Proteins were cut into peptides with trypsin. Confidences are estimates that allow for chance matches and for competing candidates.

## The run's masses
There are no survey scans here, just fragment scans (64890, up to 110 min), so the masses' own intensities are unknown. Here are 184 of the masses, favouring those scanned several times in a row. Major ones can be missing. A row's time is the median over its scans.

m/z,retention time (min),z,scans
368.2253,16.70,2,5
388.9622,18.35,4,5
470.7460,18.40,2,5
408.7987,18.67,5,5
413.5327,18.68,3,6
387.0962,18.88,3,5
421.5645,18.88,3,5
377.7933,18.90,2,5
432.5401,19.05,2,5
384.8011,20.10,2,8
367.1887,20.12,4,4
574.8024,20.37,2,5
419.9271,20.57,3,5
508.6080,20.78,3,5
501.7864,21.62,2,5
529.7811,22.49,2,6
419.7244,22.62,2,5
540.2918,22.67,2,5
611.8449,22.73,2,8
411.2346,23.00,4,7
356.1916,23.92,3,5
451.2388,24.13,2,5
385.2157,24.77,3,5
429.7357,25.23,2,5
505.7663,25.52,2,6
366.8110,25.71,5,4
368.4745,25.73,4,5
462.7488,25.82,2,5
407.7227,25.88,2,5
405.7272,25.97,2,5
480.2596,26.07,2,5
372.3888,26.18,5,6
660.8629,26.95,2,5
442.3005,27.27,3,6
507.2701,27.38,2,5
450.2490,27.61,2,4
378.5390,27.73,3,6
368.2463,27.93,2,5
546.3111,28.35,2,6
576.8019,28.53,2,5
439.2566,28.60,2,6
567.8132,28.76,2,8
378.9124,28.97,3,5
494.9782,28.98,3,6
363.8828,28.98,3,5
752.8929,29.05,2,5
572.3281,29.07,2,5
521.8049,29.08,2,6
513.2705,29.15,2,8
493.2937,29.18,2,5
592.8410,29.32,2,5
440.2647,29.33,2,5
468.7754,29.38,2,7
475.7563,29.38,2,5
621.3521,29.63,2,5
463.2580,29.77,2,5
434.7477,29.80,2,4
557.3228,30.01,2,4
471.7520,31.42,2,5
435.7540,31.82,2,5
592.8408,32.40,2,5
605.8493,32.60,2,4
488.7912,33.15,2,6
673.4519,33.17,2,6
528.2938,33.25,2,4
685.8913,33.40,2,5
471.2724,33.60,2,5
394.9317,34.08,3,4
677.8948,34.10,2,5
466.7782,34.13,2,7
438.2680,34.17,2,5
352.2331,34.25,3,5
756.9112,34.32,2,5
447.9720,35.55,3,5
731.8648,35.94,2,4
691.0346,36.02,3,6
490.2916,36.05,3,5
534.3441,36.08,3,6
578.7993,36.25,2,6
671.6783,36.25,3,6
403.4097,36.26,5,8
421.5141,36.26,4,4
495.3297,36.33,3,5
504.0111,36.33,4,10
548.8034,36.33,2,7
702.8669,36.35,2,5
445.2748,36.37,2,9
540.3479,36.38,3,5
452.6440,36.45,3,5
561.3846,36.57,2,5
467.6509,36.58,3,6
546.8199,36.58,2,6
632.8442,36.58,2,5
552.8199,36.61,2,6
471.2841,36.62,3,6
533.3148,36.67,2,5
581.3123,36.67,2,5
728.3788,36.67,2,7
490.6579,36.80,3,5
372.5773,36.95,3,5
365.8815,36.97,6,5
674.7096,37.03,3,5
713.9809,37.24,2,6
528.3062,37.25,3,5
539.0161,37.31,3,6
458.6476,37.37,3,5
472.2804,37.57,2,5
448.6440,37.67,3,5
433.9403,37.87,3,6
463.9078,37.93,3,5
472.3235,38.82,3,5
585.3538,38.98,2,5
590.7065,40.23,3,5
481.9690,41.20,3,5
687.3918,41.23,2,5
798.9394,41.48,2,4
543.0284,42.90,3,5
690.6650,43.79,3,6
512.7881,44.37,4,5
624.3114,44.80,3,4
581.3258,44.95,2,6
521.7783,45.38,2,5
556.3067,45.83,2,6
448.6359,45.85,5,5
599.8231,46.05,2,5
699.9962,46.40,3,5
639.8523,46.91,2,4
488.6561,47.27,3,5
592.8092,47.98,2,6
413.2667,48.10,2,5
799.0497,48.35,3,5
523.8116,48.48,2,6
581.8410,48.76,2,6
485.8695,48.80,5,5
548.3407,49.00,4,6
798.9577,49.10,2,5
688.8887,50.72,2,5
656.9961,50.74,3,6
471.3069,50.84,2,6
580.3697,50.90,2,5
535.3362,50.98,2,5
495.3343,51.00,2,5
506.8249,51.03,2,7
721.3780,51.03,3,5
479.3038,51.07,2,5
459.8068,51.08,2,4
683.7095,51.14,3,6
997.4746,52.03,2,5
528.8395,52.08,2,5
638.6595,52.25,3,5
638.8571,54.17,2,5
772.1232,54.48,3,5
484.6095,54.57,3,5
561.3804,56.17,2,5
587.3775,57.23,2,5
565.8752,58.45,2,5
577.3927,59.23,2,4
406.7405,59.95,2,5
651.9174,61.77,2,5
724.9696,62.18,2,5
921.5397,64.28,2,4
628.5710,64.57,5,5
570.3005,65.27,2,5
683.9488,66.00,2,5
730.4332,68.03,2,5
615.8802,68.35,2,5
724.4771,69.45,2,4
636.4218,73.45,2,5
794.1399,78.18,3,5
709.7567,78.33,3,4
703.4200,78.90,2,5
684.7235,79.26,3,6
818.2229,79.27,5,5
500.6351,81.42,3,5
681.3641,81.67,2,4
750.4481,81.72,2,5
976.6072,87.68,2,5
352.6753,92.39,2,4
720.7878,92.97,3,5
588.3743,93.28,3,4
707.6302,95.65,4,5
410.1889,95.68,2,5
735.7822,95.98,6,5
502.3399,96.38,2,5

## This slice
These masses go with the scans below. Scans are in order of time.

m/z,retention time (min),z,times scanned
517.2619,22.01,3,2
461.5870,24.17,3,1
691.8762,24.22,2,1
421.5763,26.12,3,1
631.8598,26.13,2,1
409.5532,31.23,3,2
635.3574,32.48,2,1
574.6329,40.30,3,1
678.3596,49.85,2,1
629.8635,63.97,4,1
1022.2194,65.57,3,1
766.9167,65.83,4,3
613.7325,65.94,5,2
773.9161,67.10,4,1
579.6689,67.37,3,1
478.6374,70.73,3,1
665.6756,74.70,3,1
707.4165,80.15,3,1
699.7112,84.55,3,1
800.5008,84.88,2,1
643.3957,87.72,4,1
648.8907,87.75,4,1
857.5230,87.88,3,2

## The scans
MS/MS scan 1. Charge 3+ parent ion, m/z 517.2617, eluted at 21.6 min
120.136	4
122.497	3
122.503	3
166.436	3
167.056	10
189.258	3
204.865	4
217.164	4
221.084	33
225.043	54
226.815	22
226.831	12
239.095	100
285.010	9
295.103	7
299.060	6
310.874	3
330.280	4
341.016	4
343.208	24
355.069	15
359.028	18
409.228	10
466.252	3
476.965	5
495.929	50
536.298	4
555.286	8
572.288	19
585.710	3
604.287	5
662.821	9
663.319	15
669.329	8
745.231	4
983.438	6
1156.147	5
Ion assignments: y3 +APR at 343.208; y5 +PD at 555.286; y6 +N at 669.329; b8²⁺ at 604.287; prec-CH4SO³⁺ at 495.929
Proposed peptide: [TMTpro]-RM[Oxidation]TGDNPDAPR - highly likely

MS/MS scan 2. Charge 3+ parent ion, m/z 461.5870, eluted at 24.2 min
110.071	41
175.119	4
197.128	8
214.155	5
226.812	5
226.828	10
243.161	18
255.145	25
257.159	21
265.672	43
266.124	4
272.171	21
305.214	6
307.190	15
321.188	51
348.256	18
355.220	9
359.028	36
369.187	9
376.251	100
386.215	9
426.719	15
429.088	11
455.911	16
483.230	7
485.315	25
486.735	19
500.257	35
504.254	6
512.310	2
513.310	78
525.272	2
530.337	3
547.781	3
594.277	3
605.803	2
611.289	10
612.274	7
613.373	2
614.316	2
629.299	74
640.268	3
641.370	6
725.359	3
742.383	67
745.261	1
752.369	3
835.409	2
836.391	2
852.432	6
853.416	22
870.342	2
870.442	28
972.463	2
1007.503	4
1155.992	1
Ion assignments: y1 +R at 175.119; y2 +P at 272.171; y3 +N at 386.215; y4 +N at 500.257; y5 +E at 629.299; y6 +I at 742.383; y7 +Q at 870.442; y8 +H at 1007.503; y8²⁺ at 504.254; b1 +[TMTpro]-A at 376.251; b2 +H at 513.310; b2²⁺ at 257.159; b3 +Q at 641.370; b3²⁺ at 321.188; y2-NH3 at 255.145; y3-NH3 at 369.187; y4-NH3 at 483.230; y5-H2O at 611.289; y5-NH3 at 612.274; y6-NH3 at 725.359; y7-H2O at 852.432; y7-NH3 at 853.416; y7-H2O²⁺ at 426.719; b7-NH3²⁺ at 547.781; a1 at 348.256; a2 at 485.315; a3 at 613.373; prec-NH3³⁺ at 455.911; int. HQ at 266.124; Imm-H at 110.071; tag ion at 305.214
Proposed peptide: [TMTpro]-AHQIENNPR - almost certain

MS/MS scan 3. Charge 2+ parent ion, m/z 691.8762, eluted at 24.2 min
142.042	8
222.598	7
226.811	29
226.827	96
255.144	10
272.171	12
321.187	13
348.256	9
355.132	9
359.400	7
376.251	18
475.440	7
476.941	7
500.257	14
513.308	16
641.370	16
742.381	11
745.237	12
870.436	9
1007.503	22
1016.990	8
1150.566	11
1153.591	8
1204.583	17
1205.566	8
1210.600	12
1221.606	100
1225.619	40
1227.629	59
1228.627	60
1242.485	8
Same neutral mass as scan 2, at another charge and at about the same time. Recurring here: that scan's b1, b2, b3, y2, y4, y6, y7 and y8.
Ion assignments: y2 +PR at 272.171; y4 +NN at 500.257; y6 +IE at 742.381; y7 +Q at 870.436; y8 +H at 1007.503; b1 +[TMTpro]-A at 376.251; b2 +H at 513.308; b3 +Q at 641.370; y2-NH3 at 255.144; a1 at 348.256
Proposed peptide: [TMTpro]-AHQIENNPR - almost certain

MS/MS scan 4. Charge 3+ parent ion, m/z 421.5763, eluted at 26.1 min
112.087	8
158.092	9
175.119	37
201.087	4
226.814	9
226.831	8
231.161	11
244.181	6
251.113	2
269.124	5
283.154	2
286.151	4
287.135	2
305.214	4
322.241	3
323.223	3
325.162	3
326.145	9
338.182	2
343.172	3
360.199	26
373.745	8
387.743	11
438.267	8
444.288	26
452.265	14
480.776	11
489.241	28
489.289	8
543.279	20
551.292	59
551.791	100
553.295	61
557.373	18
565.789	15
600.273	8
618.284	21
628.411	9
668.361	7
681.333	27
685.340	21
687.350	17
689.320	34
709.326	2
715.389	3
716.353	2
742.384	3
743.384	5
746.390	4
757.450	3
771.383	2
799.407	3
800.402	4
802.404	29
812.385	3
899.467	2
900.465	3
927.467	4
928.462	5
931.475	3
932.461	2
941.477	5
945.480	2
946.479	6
Ion assignments: y1 +R at 175.119; y3 +GQ at 360.199; y4 +E at 489.241; y5 +E at 618.284; y6 +A at 689.320; y7 +I at 802.404; b1²⁺ +[TMTpro]-R at 231.161; b3²⁺ +IA at 323.223; b4²⁺ +E at 387.743; b5²⁺ +E at 452.265; b6²⁺ +G at 480.776; y1-NH3 at 158.092; y2-NH3 at 286.151; y3-NH3 at 343.172; y5-H2O at 600.273; b2-NH3 at 557.373; b3-NH3 at 628.411; b4-NH3 at 757.450; Imm-R-NH3 at 112.087; tag ion at 305.214
Proposed peptide: [TMTpro]-RIAEEGQR - almost certain

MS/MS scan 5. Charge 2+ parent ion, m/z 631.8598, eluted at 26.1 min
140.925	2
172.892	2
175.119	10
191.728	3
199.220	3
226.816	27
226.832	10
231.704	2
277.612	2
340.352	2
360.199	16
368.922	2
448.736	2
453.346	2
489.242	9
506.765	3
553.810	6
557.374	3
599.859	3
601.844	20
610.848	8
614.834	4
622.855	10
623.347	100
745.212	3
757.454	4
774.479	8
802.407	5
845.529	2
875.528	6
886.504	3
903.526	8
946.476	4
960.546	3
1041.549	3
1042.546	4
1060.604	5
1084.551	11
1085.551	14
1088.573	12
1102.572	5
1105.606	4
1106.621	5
The same neutral mass as scan 4, at another charge and at about the same time. The peaks in common include that scan's y1, y3, y4 and y7.
Ion assignments: y1 +R at 175.119; y3 +GQ at 360.199; y4 +E at 489.242; y7 +IAE at 802.407; b4 at 774.479; b5 +E at 903.526; b6 +G at 960.546; b2-NH3 at 557.374; b4-NH3 at 757.454; b5-NH3 at 886.504; a5 at 875.528; prec-H2O²⁺ at 622.855; prec-NH3²⁺ at 623.347
Proposed peptide: [TMTpro]-RIAEEGQR - almost certain

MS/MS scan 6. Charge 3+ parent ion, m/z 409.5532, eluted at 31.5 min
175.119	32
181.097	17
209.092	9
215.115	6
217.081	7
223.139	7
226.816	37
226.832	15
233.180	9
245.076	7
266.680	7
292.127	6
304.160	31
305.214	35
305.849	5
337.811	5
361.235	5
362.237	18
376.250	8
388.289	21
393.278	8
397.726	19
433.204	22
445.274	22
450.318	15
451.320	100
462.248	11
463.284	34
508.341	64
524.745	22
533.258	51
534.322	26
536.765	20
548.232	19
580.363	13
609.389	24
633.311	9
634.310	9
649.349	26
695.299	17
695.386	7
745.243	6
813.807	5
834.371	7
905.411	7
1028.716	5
Ion assignments: y1 +R at 175.119; y2 +E at 304.160; y3 +E at 433.204; y4 +D at 548.232; y5 +F at 695.299; b1 +[TMTpro]-A at 376.250; b2²⁺ +R at 266.680; b4²⁺ +FD at 397.726; b5²⁺ +E at 462.248; y6-NH3 at 834.371; tag ion at 305.214
Proposed peptide: [TMTpro]-ARFDEER - highly likely

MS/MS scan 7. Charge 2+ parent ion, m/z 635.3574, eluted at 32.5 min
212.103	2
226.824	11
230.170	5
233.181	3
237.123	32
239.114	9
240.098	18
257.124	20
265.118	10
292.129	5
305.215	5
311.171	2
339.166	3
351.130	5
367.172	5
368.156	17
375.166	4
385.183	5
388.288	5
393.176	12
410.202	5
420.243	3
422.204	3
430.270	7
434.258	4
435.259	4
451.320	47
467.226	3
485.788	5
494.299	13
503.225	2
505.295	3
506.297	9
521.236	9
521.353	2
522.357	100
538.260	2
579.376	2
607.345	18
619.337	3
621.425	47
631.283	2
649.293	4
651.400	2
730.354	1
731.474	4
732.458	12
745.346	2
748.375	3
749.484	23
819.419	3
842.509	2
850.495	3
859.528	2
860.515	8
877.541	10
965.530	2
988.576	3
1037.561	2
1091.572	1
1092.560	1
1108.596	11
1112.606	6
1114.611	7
Ion assignments: y1 +K[TMTpro] at 451.320; y2 +A at 522.357; y3 +V at 621.425; y4 +Q at 749.484; y5 +Q at 877.541; b2 +TY at 265.118; b3 +Q at 393.176; b4 +Q at 521.236; b5 +Q at 649.293; y4-H2O at 731.474; y4-NH3 at 732.458; y5-NH3 at 860.515; y6-NH3 at 988.576; b3-H2O at 375.166; b4-H2O at 503.225; b5-H2O at 631.283; b6-H2O at 730.354; a2 at 237.123; int. QQ at 257.124; int. YQ at 292.129; int. QQQ at 385.183; tag ion at 305.215
Proposed peptide: TYQQQVAK[TMTpro] - almost certain

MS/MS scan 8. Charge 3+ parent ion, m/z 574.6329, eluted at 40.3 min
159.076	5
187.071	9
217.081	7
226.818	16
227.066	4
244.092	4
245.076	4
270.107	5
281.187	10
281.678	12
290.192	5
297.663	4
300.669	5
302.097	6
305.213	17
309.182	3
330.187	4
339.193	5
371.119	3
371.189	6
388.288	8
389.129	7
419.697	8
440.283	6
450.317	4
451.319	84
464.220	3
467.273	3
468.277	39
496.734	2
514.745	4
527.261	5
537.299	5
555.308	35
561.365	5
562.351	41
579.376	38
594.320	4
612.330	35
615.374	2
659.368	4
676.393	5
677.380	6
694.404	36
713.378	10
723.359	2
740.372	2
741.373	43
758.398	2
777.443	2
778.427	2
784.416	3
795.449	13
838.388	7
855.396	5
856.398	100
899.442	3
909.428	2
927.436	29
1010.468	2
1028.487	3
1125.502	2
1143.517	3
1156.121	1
Ion assignments: y1 +K[TMTpro] at 451.319; y2 +Q at 579.376; y2²⁺ at 290.192; y3 +D at 694.404; y4 +T at 795.449; b1 +[TMTpro]-Y at 468.277; b2 +S at 555.308; b3 +G at 612.330; b4 +E at 741.373; b5 +D at 856.398; b6 +A at 927.436; b7 +T at 1028.487; b8 +D at 1143.517; y2-H2O at 561.365; y2-NH3 at 562.351; y2-NH3²⁺ at 281.678; y3-H2O at 676.393; y3-NH3 at 677.380; y3-NH3²⁺ at 339.193; y4-H2O at 777.443; y4-NH3 at 778.427; b2-H2O at 537.299; b3-H2O at 594.320; b4-H2O at 723.359; b5-H2O at 838.388; b6-H2O at 909.428; b7-H2O at 1010.468; b8-H2O at 1125.502; a1 at 440.283; a4 at 713.378; a6 at 899.442; int. GE-CO at 159.076; int. GE at 187.071; int. TD at 217.081; int. ED-H2O at 227.066; int. DQ at 244.092; int. ED at 245.076; int. GED at 302.097; int. SGED at 389.129; tag ion at 305.213
Proposed peptide: [TMTpro]-YSGEDATDQK[TMTpro] - almost certain

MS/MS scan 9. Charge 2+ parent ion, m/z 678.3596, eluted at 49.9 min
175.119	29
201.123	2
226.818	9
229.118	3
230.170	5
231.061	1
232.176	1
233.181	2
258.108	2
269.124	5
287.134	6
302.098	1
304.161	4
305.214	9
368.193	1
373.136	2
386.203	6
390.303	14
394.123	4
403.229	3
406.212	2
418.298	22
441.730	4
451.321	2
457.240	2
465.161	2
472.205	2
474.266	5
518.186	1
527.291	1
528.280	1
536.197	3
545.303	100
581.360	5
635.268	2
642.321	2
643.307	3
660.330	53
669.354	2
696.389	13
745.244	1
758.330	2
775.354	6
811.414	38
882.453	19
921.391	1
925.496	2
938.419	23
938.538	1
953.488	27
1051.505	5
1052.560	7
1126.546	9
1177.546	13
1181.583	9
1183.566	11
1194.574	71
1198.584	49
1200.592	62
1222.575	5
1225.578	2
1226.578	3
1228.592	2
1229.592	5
Ion assignments: y1 +R at 175.119; y2 +E at 304.161; y3 +V at 403.229; y4 +A at 474.266; y5 +A at 545.303; y6 +D at 660.330; y7 +D at 775.354; y8 +Y at 938.419; b1 +[TMTpro]-I at 418.298; b2 +Y at 581.360; b3 +D at 696.389; b4 +D at 811.414; b5 +A at 882.453; b6 +A at 953.488; b7 +V at 1052.560; y2-NH3 at 287.134; y3-NH3 at 386.203; y4-NH3 at 457.240; y5-H2O at 527.291; y5-NH3 at 528.280; y6-H2O at 642.321; y6-NH3 at 643.307; y7-NH3 at 758.330; y8-NH3 at 921.391; a1 at 390.303; a6 at 925.496; prec-H2O²⁺ at 669.354; int. VE-CO at 201.123; int. VE at 229.118; int. DD at 231.061; int. DAA at 258.108; int. DDA at 302.098; int. DDAA at 373.136; int. YDD at 394.123; int. YDDA at 465.161; tag ion at 305.214
Proposed peptide: [TMTpro]-IYDDAAVER - almost certain

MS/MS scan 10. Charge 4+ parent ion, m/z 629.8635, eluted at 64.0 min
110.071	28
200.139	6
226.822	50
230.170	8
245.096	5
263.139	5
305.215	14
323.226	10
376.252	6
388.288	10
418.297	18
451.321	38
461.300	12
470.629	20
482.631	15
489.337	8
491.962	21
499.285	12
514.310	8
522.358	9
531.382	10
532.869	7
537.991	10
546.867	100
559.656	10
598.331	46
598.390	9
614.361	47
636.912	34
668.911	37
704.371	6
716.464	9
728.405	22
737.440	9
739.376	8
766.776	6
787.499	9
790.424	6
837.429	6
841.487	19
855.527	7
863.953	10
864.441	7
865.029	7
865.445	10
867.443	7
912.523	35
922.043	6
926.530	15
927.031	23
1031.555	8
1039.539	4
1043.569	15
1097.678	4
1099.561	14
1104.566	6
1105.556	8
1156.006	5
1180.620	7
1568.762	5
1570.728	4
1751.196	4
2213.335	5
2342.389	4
Ion assignments: y6 at 614.361; y7 +N at 728.405; y8 +L at 841.487; y9 +A at 912.523; y10 +M at 1043.569; y11 +H at 1180.620; b1 +[TMTpro]-L at 418.297; b2 +I at 531.382; b4²⁺ +EK[TMTpro] at 546.867; b6²⁺ +PM[Oxidation] at 668.911; b7²⁺ +H at 737.440; b7³⁺ at 491.962; Imm-H at 110.071; tag ion at 305.215
Proposed peptide: [TMTpro]-LIEK[TMTpro]PM[Oxidation]HMALNPSVGVR - almost certain

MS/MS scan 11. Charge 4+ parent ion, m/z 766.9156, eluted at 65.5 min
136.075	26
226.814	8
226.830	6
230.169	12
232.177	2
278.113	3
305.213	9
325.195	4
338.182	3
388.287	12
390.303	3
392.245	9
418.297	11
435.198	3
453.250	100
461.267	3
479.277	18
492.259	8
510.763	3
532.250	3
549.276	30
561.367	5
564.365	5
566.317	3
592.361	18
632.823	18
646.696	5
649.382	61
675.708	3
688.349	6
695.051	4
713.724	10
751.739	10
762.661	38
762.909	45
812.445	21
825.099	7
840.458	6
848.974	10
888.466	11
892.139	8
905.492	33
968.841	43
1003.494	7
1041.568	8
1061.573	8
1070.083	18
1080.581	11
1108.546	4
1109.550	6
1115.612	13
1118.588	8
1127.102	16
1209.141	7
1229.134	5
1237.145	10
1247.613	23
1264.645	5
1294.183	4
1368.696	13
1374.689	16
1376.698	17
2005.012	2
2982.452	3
Ion assignments: y2 +YR at 338.182; y4 +PN at 549.276; y7 +SIR at 905.492; y7²⁺ at 453.250; y8²⁺ +D at 510.763; y10 +PF at 1264.645; y10²⁺ at 632.823; y11²⁺ +K[TMTpro] at 848.974; y11³⁺ at 566.317; y13³⁺ +LQ at 646.696; y14³⁺ +S at 675.708; y15²⁺ +G at 1041.568; y16²⁺ +G at 1070.083; y16³⁺ at 713.724; y17²⁺ +N at 1127.102; y17³⁺ at 751.739; y19²⁺ +GY at 1237.145; y19³⁺ at 825.099; b1 +[TMTpro]-S at 392.245; b2 +S at 479.277; b3 +L at 592.361; b4 +G at 649.382; b5 +Y at 812.445; b11 at 1368.696; b15²⁺ at 1080.581; y3-NH3 at 435.198; y4-NH3 at 532.250; y5-NH3 at 688.349; y7-NH3 at 888.466; y8-NH3 at 1003.494; y10-NH3 at 1247.613; y11-NH3²⁺ at 840.458; y16-NH3²⁺ at 1061.573; y17-NH3²⁺ at 1118.588; b2-H2O at 461.267; b9-H2O at 1109.550; a3 at 564.365; prec-NH3⁴⁺ at 762.661; int. YN at 278.113; int. QK[TMTpro] at 561.367; Imm-Y at 136.075; tag ion at 305.213; prec-NH3⁴⁺+i at 762.909
Proposed peptide: [TMTpro]-SSLGYNGGSLQK[TMTpro]PFDSIRPNYR - almost certain

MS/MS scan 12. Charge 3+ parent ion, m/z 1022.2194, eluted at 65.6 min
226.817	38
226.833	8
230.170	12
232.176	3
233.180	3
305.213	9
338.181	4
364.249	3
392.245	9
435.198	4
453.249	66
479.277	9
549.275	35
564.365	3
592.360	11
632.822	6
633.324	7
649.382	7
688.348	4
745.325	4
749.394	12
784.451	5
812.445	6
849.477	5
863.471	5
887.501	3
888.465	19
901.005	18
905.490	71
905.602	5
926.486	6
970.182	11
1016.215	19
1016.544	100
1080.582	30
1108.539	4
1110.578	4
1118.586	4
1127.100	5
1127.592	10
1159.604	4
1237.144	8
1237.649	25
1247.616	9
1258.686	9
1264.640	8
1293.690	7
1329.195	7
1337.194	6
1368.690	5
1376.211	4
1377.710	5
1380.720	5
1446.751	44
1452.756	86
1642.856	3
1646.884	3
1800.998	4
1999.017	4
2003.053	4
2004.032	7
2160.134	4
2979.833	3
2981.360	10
The same neutral mass as scan 11, at another charge and at about the same time. Recurring here: scan 11's y2, y4, y7, y7²⁺, y10, y10²⁺, y17²⁺ and y19²⁺.
Ion assignments: y2 +YR at 338.181; y4 +PN at 549.275; y7 +SIR at 905.490; y7²⁺ at 453.249; y10 +PFD at 1264.640; y10²⁺ at 632.822; y17²⁺ at 1127.100; y19²⁺ +GY at 1237.144; y20²⁺ +L at 1293.690; y21²⁺ +S at 1337.194; b1 +[TMTpro]-S at 392.245; b2 +S at 479.277; b3 +L at 592.360; b4 +G at 649.382; b5 +Y at 812.445; b6 +N at 926.486; b11 at 1368.690; b12 +K[TMTpro] at 1800.998; b12²⁺ at 901.005; b15 +PFD at 2160.134; b15²⁺ at 1080.582; b18²⁺ +SIR at 1258.686; y3-NH3 at 435.198; y5-NH3 at 688.348; y7-NH3 at 888.465; y10-NH3 at 1247.616; y17-NH3²⁺ at 1118.586; a1 at 364.249; a3 at 564.365; a5 at 784.451; prec-H2O³⁺ at 1016.215; prec-NH3³⁺ at 1016.544; tag ion at 305.213; y10²⁺+i at 633.324; y17²⁺+i at 1127.592
Proposed peptide: [TMTpro]-SSLGYNGGSLQK[TMTpro]PFDSIRPNYR - almost certain

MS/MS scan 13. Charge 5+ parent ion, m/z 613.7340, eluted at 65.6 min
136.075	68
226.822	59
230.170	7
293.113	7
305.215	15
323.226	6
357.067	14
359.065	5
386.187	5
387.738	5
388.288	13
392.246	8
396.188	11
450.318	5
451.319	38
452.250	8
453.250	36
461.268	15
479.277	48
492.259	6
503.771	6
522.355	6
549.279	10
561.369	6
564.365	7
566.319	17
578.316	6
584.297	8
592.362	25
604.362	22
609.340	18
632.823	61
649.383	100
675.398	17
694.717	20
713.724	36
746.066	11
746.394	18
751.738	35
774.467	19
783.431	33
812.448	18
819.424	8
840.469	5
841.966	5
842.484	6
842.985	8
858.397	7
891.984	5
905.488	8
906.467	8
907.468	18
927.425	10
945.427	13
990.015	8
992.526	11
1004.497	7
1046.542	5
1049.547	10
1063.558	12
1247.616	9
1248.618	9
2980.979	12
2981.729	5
Same neutral mass as scan 11, at another charge and at about the same time. Shared peaks include that scan's b5, y4, y7, y7²⁺, y10²⁺, y11³⁺, y16³⁺ and y17³⁺.
Ion assignments: y4 at 549.279; y7 +SIR at 905.488; y7²⁺ at 453.250; y9²⁺ +FD at 584.297; y10²⁺ +P at 632.823; y11³⁺ +K[TMTpro] at 566.319; y15³⁺ at 694.717; y16³⁺ +G at 713.724; y17³⁺ +N at 751.738; b1 +[TMTpro]-S at 392.246; b2 +S at 479.277; b3 +L at 592.362; b4 +G at 649.383; b5 +Y at 812.448; y10-NH3 at 1247.616; y11-NH3²⁺ at 840.469; b2-H2O at 461.268; a3 at 564.365; int. QK[TMTpro] at 561.369; Imm-Y at 136.075; tag ion at 305.215; y10-NH3+i at 1248.618
Proposed peptide: [TMTpro]-SSLGYNGGSLQK[TMTpro]PFDSIRPNYR - almost certain

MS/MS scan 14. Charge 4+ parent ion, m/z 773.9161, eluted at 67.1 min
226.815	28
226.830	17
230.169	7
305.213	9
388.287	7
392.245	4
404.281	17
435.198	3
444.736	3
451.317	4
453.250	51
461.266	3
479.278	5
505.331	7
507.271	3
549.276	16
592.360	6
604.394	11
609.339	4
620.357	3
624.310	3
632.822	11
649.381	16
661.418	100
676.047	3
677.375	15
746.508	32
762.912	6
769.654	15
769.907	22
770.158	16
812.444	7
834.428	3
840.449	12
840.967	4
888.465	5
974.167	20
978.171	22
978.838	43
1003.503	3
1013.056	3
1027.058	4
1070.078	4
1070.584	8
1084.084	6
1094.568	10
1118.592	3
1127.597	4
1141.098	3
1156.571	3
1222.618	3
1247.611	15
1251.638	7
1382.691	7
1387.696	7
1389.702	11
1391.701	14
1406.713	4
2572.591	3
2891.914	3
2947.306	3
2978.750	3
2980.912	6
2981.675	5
Ion assignments: y4 at 549.276; y7²⁺ +SIR at 453.250; y10²⁺ +PFD at 632.822; y14²⁺ at 1027.058; y16²⁺ +GG at 1084.084; y17²⁺ +N at 1141.098; y19³⁺ +GY at 834.428; b1 +[TMTpro]-S at 392.245; b2 +S at 479.278; b3 +L at 592.360; b4 +G at 649.381; b5 +Y at 812.444; b15²⁺ at 1094.568; y3-NH3 at 435.198; y7-NH3 at 888.465; y7-NH3²⁺ at 444.736; y10-NH3 at 1247.611; y10-NH3²⁺ at 624.310; b2-H2O at 461.266; prec-NH3⁴⁺ at 769.654; tag ion at 305.213; prec-NH3⁴⁺+i at 769.907; prec-NH3⁴⁺+2i at 770.158
Proposed peptide: [TMTpro]-SSLGYNGGS[Formyl]LQK[TMTpro]PFDSIRPNYR - less likely

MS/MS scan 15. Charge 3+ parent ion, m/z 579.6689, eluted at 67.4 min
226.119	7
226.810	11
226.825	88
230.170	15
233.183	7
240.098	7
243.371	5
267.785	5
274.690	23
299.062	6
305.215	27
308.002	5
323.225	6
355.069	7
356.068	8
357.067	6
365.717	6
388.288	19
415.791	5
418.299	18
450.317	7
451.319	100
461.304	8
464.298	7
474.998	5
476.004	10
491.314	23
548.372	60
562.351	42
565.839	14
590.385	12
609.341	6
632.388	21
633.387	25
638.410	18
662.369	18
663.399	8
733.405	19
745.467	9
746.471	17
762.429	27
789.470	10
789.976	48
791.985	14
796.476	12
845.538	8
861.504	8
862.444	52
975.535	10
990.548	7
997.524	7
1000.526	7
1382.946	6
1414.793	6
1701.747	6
Ion assignments: y1 +K[TMTpro] at 451.319; y2 +P at 548.372; y2²⁺ at 274.690; y3 +D at 663.399; b1 +[TMTpro]-I at 418.299; b3 +ED at 662.369; b4 +A at 733.405; b5 +E at 862.444; b6 +L at 975.535; tag ion at 305.215
Proposed peptide: [TMTpro]-IEDAELVDPK[TMTpro] - almost certain

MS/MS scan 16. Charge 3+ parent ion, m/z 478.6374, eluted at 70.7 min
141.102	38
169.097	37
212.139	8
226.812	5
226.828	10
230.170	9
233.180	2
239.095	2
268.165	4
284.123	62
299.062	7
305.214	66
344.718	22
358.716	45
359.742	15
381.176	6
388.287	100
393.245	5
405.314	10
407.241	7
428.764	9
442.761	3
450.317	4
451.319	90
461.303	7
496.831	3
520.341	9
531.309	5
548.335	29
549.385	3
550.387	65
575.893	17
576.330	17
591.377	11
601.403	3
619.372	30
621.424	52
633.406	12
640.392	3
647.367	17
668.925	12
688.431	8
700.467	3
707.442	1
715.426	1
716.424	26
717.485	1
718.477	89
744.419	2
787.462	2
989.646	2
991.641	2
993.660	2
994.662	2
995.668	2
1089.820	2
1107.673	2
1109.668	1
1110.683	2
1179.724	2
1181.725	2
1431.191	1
Ion assignments: y1 +K[TMTpro] at 451.319; y2 +V at 550.387; y4 +AP at 718.477; y4²⁺ at 359.742; b5 at 716.424; b6 +A at 787.462; y4-H2O at 700.467; a5 at 688.431; int. APV at 268.165; tag ion at 305.214
Proposed peptide: [TMTpro]-APAATAPVK[TMTpro] - about even

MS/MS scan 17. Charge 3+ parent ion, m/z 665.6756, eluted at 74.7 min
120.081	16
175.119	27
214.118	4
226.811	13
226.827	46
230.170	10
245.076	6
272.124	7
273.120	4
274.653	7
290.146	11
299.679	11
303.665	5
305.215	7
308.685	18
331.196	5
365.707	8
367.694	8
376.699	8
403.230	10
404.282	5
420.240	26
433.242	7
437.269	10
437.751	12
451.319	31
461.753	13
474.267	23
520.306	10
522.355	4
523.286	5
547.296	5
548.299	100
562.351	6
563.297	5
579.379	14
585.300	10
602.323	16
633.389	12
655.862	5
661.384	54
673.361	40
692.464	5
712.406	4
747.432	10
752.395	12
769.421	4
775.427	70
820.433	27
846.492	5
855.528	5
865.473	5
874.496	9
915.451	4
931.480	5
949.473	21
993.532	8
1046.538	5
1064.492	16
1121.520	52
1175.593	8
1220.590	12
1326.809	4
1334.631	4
Ion assignments: y1 +R at 175.119; y2 +D at 290.146; y3 +I at 403.230; y4 +A at 474.267; y5 +Q at 602.323; y6 +A at 673.361; y7 +F at 820.433; y8 +E at 949.473; y9 +D at 1064.492; y10 +G at 1121.520; y11 +V at 1220.590; y12 +N at 1334.631; b1 +[TMTpro]-D at 420.240; b2 +Q at 548.299; b3 +I at 661.384; b4 +N at 775.427; b5 +V at 874.496; b7 +GD at 1046.538; b8 +E at 1175.593; y2-NH3 at 273.120; y5-NH3 at 585.300; a2 at 520.306; a3 at 633.389; a4 at 747.432; int. NV at 214.118; int. DE at 245.076; int. VGD at 272.124; Imm-F at 120.081; tag ion at 305.215
Proposed peptide: [TMTpro]-DQINVGDEFAQAIDR - almost certain

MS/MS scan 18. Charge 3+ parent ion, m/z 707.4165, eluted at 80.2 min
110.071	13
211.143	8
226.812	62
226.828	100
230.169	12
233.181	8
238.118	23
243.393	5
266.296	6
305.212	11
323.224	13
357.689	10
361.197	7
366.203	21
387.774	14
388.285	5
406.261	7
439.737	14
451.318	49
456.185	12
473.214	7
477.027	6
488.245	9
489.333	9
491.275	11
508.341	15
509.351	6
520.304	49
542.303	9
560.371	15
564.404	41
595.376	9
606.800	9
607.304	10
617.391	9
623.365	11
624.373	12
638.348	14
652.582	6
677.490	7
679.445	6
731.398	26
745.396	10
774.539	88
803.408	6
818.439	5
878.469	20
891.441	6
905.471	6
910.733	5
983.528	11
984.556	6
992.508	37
Ion assignments: y1 +K[TMTpro] at 451.318; y2 +L at 564.404; y3 +L at 677.490; y4 +P at 774.539; y4²⁺ at 387.774; b1 +[TMTpro]-T at 406.261; b2 +N at 520.304; b4 +PN at 731.398; b5 +F at 878.469; b6 +N at 992.508; int. NPNF at 473.214; tag ion at 305.212
Proposed peptide: [TMTpro]-TNPNFNPASVPLLK[TMTpro] - almost certain

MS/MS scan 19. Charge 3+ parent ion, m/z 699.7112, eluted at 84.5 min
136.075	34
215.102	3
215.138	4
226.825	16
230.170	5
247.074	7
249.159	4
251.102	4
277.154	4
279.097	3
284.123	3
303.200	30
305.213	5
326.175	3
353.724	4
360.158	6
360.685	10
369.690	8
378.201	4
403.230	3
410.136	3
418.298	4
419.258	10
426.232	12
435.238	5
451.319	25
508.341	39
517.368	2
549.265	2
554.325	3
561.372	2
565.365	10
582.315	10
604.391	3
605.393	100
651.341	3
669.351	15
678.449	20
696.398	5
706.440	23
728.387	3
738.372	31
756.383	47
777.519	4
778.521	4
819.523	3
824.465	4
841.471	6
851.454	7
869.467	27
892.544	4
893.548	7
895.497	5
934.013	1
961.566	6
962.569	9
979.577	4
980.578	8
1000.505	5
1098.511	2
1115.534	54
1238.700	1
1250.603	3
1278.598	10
Ion assignments: y1 +K[TMTpro] at 451.319; y2 +G at 508.341; y3 +P at 605.393; y3²⁺ at 303.200; y4 +T at 706.440; y4²⁺ at 353.724; y5 +L at 819.523; b1 +[TMTpro]-N at 419.258; b2 +Y at 582.315; b3 +S at 669.351; b4 +S at 756.383; b5 +I at 869.467; b6 +M at 1000.505; b7 +D at 1115.534; b8 +Y at 1278.598; b3-H2O at 651.341; b4-H2O at 738.372; b5-H2O at 851.454; b7-NH3 at 1098.511; a2 at 554.325; a4 at 728.387; a5 at 841.471; a8 at 1250.603; int. LT at 215.138; int. MD at 247.074; int. YL-CO at 249.159; int. YS at 251.102; int. YL at 277.154; int. DY at 279.097; int. IMD at 360.158; int. YLT at 378.201; int. MDY at 410.136; Imm-Y at 136.075; tag ion at 305.213
Proposed peptide: [TMTpro]-NYSSIMDYLTPGK[TMTpro] - almost certain

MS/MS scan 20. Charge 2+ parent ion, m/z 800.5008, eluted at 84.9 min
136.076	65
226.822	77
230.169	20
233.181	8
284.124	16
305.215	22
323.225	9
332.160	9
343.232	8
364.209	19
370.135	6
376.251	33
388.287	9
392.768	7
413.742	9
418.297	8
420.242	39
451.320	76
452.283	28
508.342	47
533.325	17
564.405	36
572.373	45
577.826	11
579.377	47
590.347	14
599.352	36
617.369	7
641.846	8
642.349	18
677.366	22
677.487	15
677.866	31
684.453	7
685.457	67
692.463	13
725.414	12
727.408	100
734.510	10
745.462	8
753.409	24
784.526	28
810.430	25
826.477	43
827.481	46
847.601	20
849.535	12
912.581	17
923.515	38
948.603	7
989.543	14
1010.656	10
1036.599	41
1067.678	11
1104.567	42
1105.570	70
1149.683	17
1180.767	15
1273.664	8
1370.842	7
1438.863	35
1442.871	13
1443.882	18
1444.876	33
Ion assignments: y1 +K[TMTpro] at 451.320; y2 +L at 564.405; y3 +L at 677.487; y5 +GL at 847.601; y6 +Y at 1010.656; y7 +G at 1067.678; y8 +L at 1180.767; b1 +[TMTpro]-D at 420.242; b2 +L at 533.325; b3 +G at 590.347; b4 +Y at 753.409; b5 +G at 810.430; b6 +L at 923.515; b7 +L at 1036.599; b8 +L at 1149.683; a4 at 725.414; Imm-Y at 136.076; tag ion at 305.215
Proposed peptide: [TMTpro]-DLGYGLLLK[TMTpro] - almost certain

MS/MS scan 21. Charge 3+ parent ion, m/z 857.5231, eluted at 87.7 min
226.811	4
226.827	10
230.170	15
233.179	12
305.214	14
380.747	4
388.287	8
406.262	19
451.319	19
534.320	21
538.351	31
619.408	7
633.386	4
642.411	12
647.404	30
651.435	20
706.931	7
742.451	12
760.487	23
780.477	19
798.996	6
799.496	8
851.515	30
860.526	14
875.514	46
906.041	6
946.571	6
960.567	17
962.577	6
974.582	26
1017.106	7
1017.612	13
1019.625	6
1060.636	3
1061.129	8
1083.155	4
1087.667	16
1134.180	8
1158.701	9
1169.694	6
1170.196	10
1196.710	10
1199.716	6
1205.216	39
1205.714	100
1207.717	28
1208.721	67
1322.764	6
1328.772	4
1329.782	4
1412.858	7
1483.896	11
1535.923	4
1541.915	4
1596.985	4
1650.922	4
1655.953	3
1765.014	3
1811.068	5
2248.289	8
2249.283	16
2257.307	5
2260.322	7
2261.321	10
Ion assignments: y1 +K[TMTpro] at 451.319; y2 +S at 538.351; y3 +L at 651.435; y4 +E at 780.477; y5 +A at 851.515; y6²⁺ +K[TMTpro] at 642.411; y7 +E at 1412.858; y7²⁺ at 706.931; y8 +A at 1483.896; y8²⁺ at 742.451; y9 +I at 1596.985; y9²⁺ at 798.996; y11 +DV at 1811.068; y11²⁺ at 906.041; y12²⁺ +I at 962.577; y14²⁺ +QL at 1083.155; b1 +[TMTpro]-T at 406.262; b2 +Q at 534.320; b3 +L at 647.404; b4 +I at 760.487; b5 +D at 875.514; b6 +V at 974.582; b7 +I at 1087.667; b8 +A at 1158.701; b10²⁺ +EK[TMTpro] at 860.526; b12²⁺ +AE at 960.567; b13²⁺ +L at 1017.106; a3 at 619.408; int. AEK[TMTpro] at 633.386; tag ion at 305.214; y9²⁺+i at 799.496; b13²⁺+i at 1017.612
Proposed peptide: [TMTpro]-TQLIDVIAEK[TMTpro]AELSK[TMTpro] - almost certain

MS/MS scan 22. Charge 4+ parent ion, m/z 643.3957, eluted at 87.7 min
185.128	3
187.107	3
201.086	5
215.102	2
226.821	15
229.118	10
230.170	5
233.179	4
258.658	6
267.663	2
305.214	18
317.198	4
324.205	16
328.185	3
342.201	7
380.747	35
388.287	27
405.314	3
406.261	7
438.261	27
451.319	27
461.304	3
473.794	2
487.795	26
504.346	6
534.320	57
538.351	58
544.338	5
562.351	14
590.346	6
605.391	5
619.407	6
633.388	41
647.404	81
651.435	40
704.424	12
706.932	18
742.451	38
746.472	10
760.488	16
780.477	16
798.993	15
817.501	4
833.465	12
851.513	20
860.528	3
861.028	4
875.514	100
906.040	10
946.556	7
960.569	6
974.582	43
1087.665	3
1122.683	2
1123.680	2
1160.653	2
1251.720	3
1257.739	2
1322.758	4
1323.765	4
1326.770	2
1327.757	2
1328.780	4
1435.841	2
Same neutral mass as scan 21, at another charge and at about the same time. The peaks in common include scan 21's y2, y3, y4, y5, y7²⁺, y8²⁺, y9²⁺ and y11²⁺.
Ion assignments: y1 +K[TMTpro] at 451.319; y2 +S at 538.351; y3 +L at 651.435; y4 +E at 780.477; y5 +A at 851.513; y7²⁺ +EK[TMTpro] at 706.932; y8²⁺ +A at 742.451; y9²⁺ +I at 798.993; y11²⁺ +DV at 906.040; b1 +[TMTpro]-T at 406.261; b2 +Q at 534.320; b3 +L at 647.404; b4 +I at 760.488; b5 +D at 875.514; b6 +V at 974.582; b7 +I at 1087.665; b10²⁺ +AEK[TMTpro] at 860.528; b12²⁺ +AE at 960.569; a3 at 619.407; int. IA at 185.128; int. DV-CO at 187.107; int. AE at 201.086; int. DV at 215.102; int. ID at 229.118; int. IDV at 328.185; int. LID at 342.201; int. K[TMTpro]A at 504.346; int. EK[TMTpro]-H2O at 544.338; int. EK[TMTpro] at 562.351; int. AEK[TMTpro] at 633.388; int. AEK[TMTpro]A at 704.424; int. IAEK[TMTpro] at 746.472; tag ion at 305.214; b10²⁺+i at 861.028
Proposed peptide: [TMTpro]-TQLIDVIAEK[TMTpro]AELSK[TMTpro] - almost certain

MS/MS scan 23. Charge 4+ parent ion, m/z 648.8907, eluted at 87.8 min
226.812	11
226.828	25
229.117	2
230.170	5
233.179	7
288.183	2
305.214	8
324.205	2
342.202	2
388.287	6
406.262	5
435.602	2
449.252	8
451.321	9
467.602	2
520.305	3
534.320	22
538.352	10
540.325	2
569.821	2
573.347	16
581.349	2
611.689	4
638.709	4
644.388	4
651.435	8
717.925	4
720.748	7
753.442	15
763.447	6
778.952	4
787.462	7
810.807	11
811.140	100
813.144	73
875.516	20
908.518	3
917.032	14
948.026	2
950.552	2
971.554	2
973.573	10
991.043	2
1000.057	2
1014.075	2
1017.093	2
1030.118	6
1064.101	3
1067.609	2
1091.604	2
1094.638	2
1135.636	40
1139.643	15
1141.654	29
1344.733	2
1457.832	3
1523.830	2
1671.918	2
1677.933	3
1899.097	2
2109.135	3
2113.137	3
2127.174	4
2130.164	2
Compared with scan 22, this peptide measures about 21.98 Da heavier. The peaks in common include scan 22's b1, b2, b5, y1, y2 and y3. Shifted by that mass, divided by the ion's charge: scan 22's b12²⁺ to 971.554, y7²⁺ to 717.925, y8²⁺ to 753.442, y11²⁺ to 917.032.
Ion assignments: y1 +K[TMTpro] at 451.321; y2 +S at 538.352; y3 +L at 651.435; y7²⁺ at 717.925; y8²⁺ +A at 753.442; y9³⁺ +I at 540.325; y10³⁺ +V at 573.347; y11²⁺ +D at 917.032; y11³⁺ at 611.689; y12²⁺ +I at 973.573; y13²⁺ +L at 1030.118; b1 +[TMTpro]-T at 406.262; b2 +Q at 534.320; b5 +LID at 875.516; b12²⁺ at 971.554; y11-NH3²⁺ at 908.518; prec-H2O⁴⁺ at 644.388; int. LID at 342.202; tag ion at 305.214
Proposed peptide: [TMTpro]-TQLIDVIAEK[TMTpro]AELSK[TMTpro] plus a sodium ion in place of a proton (+21.982 Da), site not determined - highly likely

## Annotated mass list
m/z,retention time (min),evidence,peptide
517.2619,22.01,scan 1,[TMTpro]-RM[Oxidation]TGDNPDAPR
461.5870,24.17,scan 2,[TMTpro]-AHQIENNPR
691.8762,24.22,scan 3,[TMTpro]-AHQIENNPR
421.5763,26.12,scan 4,[TMTpro]-RIAEEGQR
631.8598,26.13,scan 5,[TMTpro]-RIAEEGQR
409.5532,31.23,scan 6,[TMTpro]-ARFDEER
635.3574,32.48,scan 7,TYQQQVAK[TMTpro]
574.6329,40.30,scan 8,[TMTpro]-YSGEDATDQK[TMTpro]
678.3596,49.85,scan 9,[TMTpro]-IYDDAAVER
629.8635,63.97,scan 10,[TMTpro]-LIEK[TMTpro]PM[Oxidation]HMALNPSVGVR
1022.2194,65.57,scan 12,[TMTpro]-SSLGYNGGSLQK[TMTpro]PFDSIRPNYR
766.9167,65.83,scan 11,[TMTpro]-SSLGYNGGSLQK[TMTpro]PFDSIRPNYR
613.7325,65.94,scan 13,[TMTpro]-SSLGYNGGSLQK[TMTpro]PFDSIRPNYR
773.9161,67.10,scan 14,[TMTpro]-SSLGYNGGS[Formyl]LQK[TMTpro]PFDSIRPNYR (only a guess)
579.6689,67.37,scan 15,[TMTpro]-IEDAELVDPK[TMTpro]
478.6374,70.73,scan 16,[TMTpro]-APAATAPVK[TMTpro] (only a guess)
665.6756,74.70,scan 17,[TMTpro]-DQINVGDEFAQAIDR
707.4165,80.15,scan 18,[TMTpro]-TNPNFNPASVPLLK[TMTpro]
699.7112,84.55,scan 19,[TMTpro]-NYSSIMDYLTPGK[TMTpro]
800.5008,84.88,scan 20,[TMTpro]-DLGYGLLLK[TMTpro]
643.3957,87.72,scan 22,[TMTpro]-TQLIDVIAEK[TMTpro]AELSK[TMTpro]
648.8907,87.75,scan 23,[TMTpro]-TQLIDVIAEK[TMTpro]AELSK[TMTpro] with a sodium ion in place of a proton (+21.982 Da) (unlocalised)
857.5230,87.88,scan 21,[TMTpro]-TQLIDVIAEK[TMTpro]AELSK[TMTpro]